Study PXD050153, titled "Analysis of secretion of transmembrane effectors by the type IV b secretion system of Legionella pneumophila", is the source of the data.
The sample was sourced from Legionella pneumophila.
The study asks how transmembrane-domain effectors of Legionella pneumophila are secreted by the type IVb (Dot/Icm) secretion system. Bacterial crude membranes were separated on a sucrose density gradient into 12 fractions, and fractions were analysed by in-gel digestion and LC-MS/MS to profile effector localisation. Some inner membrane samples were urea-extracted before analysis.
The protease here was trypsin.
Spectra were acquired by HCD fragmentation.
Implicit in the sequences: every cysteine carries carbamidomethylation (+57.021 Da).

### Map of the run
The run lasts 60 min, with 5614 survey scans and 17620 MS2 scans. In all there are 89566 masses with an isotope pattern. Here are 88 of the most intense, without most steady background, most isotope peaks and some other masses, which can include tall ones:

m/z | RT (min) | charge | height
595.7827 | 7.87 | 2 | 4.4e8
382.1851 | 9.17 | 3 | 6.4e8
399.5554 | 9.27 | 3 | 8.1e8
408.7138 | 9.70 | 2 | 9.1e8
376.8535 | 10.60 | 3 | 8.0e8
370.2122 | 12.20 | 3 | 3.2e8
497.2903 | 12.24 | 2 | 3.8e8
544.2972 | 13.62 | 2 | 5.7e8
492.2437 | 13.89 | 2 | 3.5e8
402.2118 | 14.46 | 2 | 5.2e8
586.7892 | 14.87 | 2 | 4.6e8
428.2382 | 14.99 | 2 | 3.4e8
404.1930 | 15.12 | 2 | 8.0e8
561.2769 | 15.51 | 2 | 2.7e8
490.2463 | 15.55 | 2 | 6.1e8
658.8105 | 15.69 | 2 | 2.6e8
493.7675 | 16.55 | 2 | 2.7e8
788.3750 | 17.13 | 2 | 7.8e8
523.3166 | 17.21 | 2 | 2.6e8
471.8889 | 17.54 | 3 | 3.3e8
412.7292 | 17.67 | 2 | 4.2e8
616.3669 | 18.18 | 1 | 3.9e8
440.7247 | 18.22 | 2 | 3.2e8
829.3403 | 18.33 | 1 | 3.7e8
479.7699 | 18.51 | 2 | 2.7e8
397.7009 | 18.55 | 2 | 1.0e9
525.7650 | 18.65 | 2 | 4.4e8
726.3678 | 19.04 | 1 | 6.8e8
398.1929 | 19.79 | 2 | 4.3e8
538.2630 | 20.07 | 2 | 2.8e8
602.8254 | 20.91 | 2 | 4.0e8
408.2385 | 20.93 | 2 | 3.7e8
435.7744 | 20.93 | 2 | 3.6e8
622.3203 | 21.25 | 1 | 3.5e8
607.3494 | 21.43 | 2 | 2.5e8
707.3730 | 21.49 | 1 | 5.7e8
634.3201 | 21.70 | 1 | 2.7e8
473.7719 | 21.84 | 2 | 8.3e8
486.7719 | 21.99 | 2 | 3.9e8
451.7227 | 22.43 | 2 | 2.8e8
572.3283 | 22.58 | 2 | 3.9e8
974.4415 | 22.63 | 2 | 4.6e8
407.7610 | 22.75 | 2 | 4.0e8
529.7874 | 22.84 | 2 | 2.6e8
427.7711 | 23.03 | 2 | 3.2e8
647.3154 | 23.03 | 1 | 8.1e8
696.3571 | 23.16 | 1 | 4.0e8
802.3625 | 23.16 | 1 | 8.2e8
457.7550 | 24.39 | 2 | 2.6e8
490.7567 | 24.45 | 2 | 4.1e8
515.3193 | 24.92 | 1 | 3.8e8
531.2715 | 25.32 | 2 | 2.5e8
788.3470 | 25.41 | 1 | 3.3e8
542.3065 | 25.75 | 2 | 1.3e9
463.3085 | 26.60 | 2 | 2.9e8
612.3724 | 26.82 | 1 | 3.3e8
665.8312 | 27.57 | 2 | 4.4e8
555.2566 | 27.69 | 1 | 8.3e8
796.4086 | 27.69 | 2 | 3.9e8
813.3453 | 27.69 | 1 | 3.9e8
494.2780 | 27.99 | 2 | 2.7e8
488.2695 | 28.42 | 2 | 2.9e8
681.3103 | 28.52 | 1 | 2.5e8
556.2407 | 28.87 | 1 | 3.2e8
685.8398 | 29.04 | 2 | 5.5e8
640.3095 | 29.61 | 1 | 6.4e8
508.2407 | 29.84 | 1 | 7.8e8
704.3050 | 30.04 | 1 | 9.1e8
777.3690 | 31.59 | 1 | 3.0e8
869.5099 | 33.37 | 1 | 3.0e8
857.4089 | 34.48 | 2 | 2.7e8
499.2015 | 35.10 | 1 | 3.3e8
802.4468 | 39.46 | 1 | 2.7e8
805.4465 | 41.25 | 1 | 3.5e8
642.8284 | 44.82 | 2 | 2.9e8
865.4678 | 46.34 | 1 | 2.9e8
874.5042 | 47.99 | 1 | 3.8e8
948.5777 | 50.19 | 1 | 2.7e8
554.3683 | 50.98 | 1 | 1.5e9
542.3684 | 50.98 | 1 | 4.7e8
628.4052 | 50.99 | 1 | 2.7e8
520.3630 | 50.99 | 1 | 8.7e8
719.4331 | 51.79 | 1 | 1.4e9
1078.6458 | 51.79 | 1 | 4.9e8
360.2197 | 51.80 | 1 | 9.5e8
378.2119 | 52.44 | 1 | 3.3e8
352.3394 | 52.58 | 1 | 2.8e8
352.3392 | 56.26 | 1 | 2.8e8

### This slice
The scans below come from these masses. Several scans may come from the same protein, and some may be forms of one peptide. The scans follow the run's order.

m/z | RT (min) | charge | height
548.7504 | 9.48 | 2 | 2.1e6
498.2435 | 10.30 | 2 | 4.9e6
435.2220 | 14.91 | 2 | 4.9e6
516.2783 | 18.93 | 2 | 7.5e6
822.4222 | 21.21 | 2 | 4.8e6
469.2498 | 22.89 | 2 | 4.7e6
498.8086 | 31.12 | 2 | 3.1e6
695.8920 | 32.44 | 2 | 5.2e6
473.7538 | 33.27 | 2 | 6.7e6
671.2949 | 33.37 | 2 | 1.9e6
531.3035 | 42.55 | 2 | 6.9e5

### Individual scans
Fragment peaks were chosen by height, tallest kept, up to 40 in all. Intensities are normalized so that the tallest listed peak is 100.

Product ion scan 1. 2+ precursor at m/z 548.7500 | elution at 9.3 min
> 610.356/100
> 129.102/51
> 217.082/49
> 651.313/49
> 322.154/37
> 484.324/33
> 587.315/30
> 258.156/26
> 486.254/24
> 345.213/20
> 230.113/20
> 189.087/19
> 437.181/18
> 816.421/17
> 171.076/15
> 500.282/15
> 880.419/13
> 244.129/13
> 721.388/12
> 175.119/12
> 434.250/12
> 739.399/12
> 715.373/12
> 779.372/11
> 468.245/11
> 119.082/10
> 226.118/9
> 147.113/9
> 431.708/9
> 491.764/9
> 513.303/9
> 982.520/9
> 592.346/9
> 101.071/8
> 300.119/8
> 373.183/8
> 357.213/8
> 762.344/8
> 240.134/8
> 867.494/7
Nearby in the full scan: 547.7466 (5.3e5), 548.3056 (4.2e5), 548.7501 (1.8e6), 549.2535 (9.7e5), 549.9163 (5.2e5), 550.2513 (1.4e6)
Interpreted peaks: 175.119 y1, 322.154 y2, 437.181 y3, 651.313 y5, 779.372 y6, 880.419 y7, 217.082 b2, 258.156 y2-CH4SO, 373.183 y3-CH4SO, 587.315 y5-CH4SO, 715.373 y6-CH4SO, 762.344 y6-NH3, 816.421 y7-CH4SO, 431.708 y7-H2O++, 300.119 b3-H2O, 189.087 a2, 101.071 imm Q
Peptide call: TDTQTIDM[Oxidation]R
Reliability: confident, 99%

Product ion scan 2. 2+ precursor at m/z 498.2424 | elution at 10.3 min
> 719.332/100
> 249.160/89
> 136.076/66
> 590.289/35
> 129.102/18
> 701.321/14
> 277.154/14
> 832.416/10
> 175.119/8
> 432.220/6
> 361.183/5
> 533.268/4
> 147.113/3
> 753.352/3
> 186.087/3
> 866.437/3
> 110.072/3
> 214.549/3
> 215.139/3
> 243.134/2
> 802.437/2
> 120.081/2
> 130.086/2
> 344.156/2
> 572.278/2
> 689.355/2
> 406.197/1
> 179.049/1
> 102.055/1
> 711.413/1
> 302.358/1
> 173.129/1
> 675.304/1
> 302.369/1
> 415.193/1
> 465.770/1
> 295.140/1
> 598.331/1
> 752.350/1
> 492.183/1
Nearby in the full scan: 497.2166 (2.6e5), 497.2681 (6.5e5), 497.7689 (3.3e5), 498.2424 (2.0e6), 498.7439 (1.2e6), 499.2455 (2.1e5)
Interpreted peaks: 175.119 y1, 361.183 y3, 432.220 y4, 533.268 y5, 590.289 y6, 719.332 y7, 832.416 y8, 277.154 b2, 406.197 b3, 344.156 y3-NH3, 415.193 y4-NH3, 572.278 y6-H2O, 701.321 y7-H2O, 249.160 a2, 215.139 internal IE-CO, 243.134 internal IE, 102.055 imm E, 136.076 imm Y
Peptide call: YIEGTAGER
Reliability: confident, 99%

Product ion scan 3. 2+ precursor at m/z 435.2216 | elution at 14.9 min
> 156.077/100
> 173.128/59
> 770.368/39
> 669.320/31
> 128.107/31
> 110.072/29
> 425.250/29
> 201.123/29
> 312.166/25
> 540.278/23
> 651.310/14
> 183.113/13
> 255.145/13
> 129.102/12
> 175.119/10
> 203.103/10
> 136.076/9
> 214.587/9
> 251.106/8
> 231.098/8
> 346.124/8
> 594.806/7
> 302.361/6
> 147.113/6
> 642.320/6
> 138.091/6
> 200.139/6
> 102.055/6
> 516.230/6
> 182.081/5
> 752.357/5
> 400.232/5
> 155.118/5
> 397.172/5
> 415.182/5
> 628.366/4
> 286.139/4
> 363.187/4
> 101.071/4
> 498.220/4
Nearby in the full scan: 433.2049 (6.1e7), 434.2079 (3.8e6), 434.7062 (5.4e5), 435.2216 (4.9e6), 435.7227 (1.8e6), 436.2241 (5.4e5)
Interpreted peaks: 156.077 y1, 255.145 y2, 312.166 y3, 425.250 y4, 540.278 y5, 669.320 y6, 770.368 y7, 201.123 b2, 651.310 y6-H2O, 752.357 y7-H2O, 183.113 b2-H2O, 173.128 a2, 203.103 internal TE-CO, 231.098 internal TE, 286.139 internal DLG, 346.124 internal TED, 415.182 internal EDLG, 102.055 imm E, 110.072 imm H
Peptide call: VTEDLGVH
Reliability: confident, 99%

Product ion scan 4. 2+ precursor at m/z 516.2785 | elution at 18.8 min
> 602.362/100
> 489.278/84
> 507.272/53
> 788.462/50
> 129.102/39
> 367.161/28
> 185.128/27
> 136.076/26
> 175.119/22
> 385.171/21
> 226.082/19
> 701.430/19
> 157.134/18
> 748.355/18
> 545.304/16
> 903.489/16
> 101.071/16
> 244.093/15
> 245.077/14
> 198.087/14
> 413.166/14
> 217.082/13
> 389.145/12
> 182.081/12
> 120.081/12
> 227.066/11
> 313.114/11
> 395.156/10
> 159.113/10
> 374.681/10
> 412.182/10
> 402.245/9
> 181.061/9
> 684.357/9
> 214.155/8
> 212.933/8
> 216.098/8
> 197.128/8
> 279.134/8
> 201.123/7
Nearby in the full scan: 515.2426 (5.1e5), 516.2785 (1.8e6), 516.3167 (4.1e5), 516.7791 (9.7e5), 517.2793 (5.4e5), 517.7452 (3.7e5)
Interpreted peaks: 175.119 y1, 402.245 y3, 489.278 y4, 602.362 y5, 701.430 y6, 788.462 y7, 903.489 y8, 244.093 b2, 226.082 b2-H2O, 227.066 b2-NH3, 313.114 b3-H2O, 412.182 b4-H2O, 413.166 b4-NH3, 101.071 a1, 216.098 a2, 507.272 p-H2O++, 201.123 internal IS
Peptide call: QDSVISNIR
Reliability: confident, 99%

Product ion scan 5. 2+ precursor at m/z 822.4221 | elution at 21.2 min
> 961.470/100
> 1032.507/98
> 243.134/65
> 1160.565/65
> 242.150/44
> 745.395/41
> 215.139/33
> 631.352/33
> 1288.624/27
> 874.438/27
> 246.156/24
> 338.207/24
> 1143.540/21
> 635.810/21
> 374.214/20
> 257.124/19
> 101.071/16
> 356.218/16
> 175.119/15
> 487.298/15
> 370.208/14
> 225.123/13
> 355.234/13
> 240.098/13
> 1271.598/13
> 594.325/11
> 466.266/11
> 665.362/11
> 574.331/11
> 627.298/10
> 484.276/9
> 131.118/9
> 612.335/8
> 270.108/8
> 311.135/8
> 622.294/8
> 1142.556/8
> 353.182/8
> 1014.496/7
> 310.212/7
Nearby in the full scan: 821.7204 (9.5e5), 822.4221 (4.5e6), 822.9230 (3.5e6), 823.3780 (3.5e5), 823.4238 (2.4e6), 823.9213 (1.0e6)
Interpreted peaks: 175.119 y1, 246.156 y2, 374.214 y3, 487.298 y4, 574.331 y5, 631.352 y6, 745.395 y7, 874.438 y8, 961.470 y9, 1032.507 y10, 1160.565 y11, 1288.624 y12, 243.134 b2, 356.218 b3, 484.276 b4, 612.335 b5, 1014.496 y10-H2O, 1142.556 y11-H2O, 1143.540 y11-NH3, 1271.598 y12-NH3, 635.810 y12-H2O++, 225.123 b2-H2O, 338.207 b3-H2O, 466.266 b4-H2O, 594.325 b5-H2O, 665.362 b6-H2O, 215.139 a2, 242.150 internal LQ, 257.124 internal QQ, 355.234 internal LLQ, 370.208 internal LQQ, 101.071 imm Q
Peptide call: ELLQQASENGSLQAR
Reliability: confident, 99%

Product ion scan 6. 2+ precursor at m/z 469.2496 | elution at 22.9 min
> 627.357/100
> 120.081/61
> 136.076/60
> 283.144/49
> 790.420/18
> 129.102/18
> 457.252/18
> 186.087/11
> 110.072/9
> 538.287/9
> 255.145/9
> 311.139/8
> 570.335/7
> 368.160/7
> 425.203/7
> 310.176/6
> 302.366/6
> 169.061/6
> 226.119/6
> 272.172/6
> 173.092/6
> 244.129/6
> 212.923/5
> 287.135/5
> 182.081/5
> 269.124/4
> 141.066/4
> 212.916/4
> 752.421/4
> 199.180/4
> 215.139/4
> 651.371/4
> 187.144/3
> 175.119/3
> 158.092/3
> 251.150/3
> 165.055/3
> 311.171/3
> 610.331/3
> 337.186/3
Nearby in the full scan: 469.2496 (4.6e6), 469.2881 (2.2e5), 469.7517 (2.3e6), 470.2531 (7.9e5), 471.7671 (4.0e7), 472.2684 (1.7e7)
Interpreted peaks: 175.119 y1, 272.172 y2, 457.252 y4, 570.335 y5, 627.357 y6, 790.420 y7, 311.139 b2, 368.160 b3, 158.092 y1-NH3, 255.145 y2-NH3, 610.331 y6-NH3, 283.144 a2, 186.087 internal GQ, 226.119 internal QP, 120.081 imm F, 136.076 imm Y
Peptide call: FYGLGQPR
Reliability: confident, 99%

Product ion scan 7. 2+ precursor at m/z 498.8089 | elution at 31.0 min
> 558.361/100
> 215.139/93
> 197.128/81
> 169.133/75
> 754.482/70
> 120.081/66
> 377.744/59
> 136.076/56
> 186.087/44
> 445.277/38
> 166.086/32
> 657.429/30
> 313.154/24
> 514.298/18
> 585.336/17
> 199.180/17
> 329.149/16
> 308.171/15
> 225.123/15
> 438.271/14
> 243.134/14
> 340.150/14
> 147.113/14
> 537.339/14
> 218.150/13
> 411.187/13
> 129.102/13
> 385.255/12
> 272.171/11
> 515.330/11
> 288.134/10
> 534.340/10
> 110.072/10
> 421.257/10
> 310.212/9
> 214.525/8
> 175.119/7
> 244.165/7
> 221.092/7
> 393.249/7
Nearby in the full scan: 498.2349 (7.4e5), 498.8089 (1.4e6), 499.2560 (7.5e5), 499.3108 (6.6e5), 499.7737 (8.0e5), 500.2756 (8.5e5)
Interpreted peaks: 147.113 y1, 218.150 y2, 445.277 y5, 558.361 y6, 657.429 y7, 754.482 y8, 377.744 y8++, 243.134 b2, 129.102 y1-H2O, 225.123 b2-H2O, 215.139 a2, 169.133 internal PV-CO, 197.128 internal PV, 310.212 internal LPV, 438.271 internal PVIGA, 537.339 internal PVIGAV
Peptide call: ELPVIGAVAK
Reliability: confident, 99%

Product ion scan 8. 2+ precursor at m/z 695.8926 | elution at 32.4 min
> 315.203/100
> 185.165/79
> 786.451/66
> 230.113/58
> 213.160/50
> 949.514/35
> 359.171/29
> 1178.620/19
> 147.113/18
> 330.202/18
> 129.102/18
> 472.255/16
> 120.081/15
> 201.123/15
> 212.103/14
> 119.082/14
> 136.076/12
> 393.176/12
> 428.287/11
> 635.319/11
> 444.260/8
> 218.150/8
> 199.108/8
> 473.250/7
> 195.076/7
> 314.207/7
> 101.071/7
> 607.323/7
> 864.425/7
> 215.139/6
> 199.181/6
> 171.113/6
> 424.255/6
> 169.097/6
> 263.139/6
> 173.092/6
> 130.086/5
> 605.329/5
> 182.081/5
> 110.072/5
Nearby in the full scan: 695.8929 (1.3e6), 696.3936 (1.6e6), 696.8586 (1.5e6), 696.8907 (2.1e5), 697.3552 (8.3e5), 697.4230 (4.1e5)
Interpreted peaks: 147.113 y1, 218.150 y2, 315.203 y3, 428.287 y4, 786.451 y7, 949.514 y8, 1178.620 y10, 213.160 b2, 314.207 b3, 605.329 b5, 129.102 y1-H2O, 130.086 y1-NH3, 201.123 y2-NH3, 424.255 b4-H2O, 185.165 a2, 169.097 internal PA, 212.103 internal PN, 230.113 internal TQ, 359.171 internal PNF, 393.176 internal TQY, 472.255 internal PNFI, 101.071 imm Q, 120.081 imm F, 136.076 imm Y
Peptide call: LVTQYPNFIPAK
Reliability: confident, 99%

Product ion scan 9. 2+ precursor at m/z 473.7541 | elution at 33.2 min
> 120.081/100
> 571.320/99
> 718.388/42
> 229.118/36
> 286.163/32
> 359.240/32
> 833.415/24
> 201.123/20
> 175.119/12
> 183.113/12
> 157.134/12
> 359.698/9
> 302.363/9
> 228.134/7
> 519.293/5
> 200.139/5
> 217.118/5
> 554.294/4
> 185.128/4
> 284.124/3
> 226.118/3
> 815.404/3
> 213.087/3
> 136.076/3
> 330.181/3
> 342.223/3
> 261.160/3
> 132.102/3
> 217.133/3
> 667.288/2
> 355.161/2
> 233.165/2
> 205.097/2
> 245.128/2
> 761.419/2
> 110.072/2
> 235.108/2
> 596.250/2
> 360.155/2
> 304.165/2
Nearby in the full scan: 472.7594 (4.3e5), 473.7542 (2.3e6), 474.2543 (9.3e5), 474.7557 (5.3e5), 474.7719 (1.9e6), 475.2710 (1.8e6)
Interpreted peaks: 175.119 y1, 359.240 y3, 571.320 y5, 286.163 y5++, 718.388 y6, 359.698 y6++, 833.415 y7, 229.118 b2, 554.294 y5-NH3, 815.404 y7-H2O, 201.123 a2, 157.134 internal AL-CO, 185.128 internal AL, 213.087 internal PD, 217.133 internal FP-CO, 245.128 internal FP, 284.124 internal PDA, 360.155 internal DFP, 120.081 imm F
Peptide call: LDFPDALR
Reliability: fairly confident, 90%

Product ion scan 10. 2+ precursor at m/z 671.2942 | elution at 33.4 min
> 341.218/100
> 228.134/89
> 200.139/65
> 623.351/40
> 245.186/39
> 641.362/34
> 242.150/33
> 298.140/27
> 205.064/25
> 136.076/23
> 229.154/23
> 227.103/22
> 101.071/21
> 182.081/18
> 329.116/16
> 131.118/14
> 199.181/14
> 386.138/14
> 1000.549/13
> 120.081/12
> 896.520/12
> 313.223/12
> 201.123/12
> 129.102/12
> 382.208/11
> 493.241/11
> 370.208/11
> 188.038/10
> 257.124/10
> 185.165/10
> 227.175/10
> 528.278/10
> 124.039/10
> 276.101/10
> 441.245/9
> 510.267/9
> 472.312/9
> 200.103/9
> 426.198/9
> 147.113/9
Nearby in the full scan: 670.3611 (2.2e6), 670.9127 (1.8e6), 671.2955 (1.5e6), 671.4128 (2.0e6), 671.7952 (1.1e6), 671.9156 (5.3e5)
Interpreted peaks: 182.081 y1, 329.116 y2, 386.138 y3, 426.198 b5, 101.071 a2, 136.076 imm Y
Peptide call: GAPEAMSQLAGM[Oxidation]Y
Reliability: leaning, 80%

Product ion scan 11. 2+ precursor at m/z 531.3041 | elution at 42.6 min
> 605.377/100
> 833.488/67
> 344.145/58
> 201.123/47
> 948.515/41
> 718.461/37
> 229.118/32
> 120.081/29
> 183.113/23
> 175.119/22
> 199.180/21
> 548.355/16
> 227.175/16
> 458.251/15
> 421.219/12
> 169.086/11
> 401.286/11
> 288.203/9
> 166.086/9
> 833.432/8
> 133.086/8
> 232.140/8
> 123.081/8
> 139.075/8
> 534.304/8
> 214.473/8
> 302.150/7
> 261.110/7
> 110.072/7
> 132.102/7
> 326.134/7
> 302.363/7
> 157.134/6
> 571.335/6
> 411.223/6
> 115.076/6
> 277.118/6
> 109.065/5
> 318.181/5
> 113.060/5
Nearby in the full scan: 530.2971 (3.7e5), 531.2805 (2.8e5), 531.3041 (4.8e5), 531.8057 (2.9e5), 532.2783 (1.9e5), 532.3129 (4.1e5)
Interpreted peaks: 175.119 y1, 288.203 y2, 401.286 y3, 548.355 y4, 605.377 y5, 718.461 y6, 833.488 y7, 948.515 y8, 229.118 b2, 344.145 b3, 326.134 b3-H2O, 201.123 a2, 199.180 internal IL-CO, 227.175 internal IL, 318.181 internal LGF, 120.081 imm F
Peptide call: LDDLGFILR
Reliability: confident, 99%

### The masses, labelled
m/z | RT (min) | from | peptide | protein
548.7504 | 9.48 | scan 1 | TDTQTIDM[Oxidation]R | DUF808 domain-containing protein (A0AAN5PHL3)
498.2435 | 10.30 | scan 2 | YIEGTAGER | Enhanced entry protein EnhC (A0AAN5SZC6)
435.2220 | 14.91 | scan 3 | VTEDLGVH | pgpA
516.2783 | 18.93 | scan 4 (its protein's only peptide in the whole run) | QDSVISNIR | MFS transporter (A0A4T1ZNK9) (rests on one peptide)
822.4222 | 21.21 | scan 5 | ELLQQASENGSLQAR | Enhanced entry protein EnhC (A0AAN5SZC6)
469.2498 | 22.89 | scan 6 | FYGLGQPR | Enhanced entry protein EnhC (A0AAN5SZC6)
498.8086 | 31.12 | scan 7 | ELPVIGAVAK | DUF808 domain-containing protein (A0AAN5PHL3)
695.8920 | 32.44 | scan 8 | LVTQYPNFIPAK | Enhanced entry protein EnhC (A0AAN5SZC6)
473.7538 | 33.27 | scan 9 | LDFPDALR | Enhanced entry protein EnhC (A0AAN5SZC6)
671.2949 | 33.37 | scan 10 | GAPEAMSQLAGM[Oxidation]Y (uncertain) | Enhanced entry protein EnhC (A0AAN5SZC6), if the peptide is right
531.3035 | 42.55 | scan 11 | LDDLGFILR | DUF808 domain-containing protein (A0AAN5PHL3)

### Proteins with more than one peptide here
- Scans 1, 7 and 11: 3 peptides of DUF808 domain-containing protein (JBJ86_07140, A0AAN5PHL3). These scans cover residues 54-63, 122-130 and 192-200 of its 294 residues.
- Scans 2, 5, 6, 8 and 9: 5 peptides of Enhanced entry protein EnhC (JBJ86_00680, A0AAN5SZC6). These scans cover residues 978-985, 1021-1028, 1085-1093, 1100-1114 and 1173-1184 of its 1200 residues. Scan 10 may belong here too.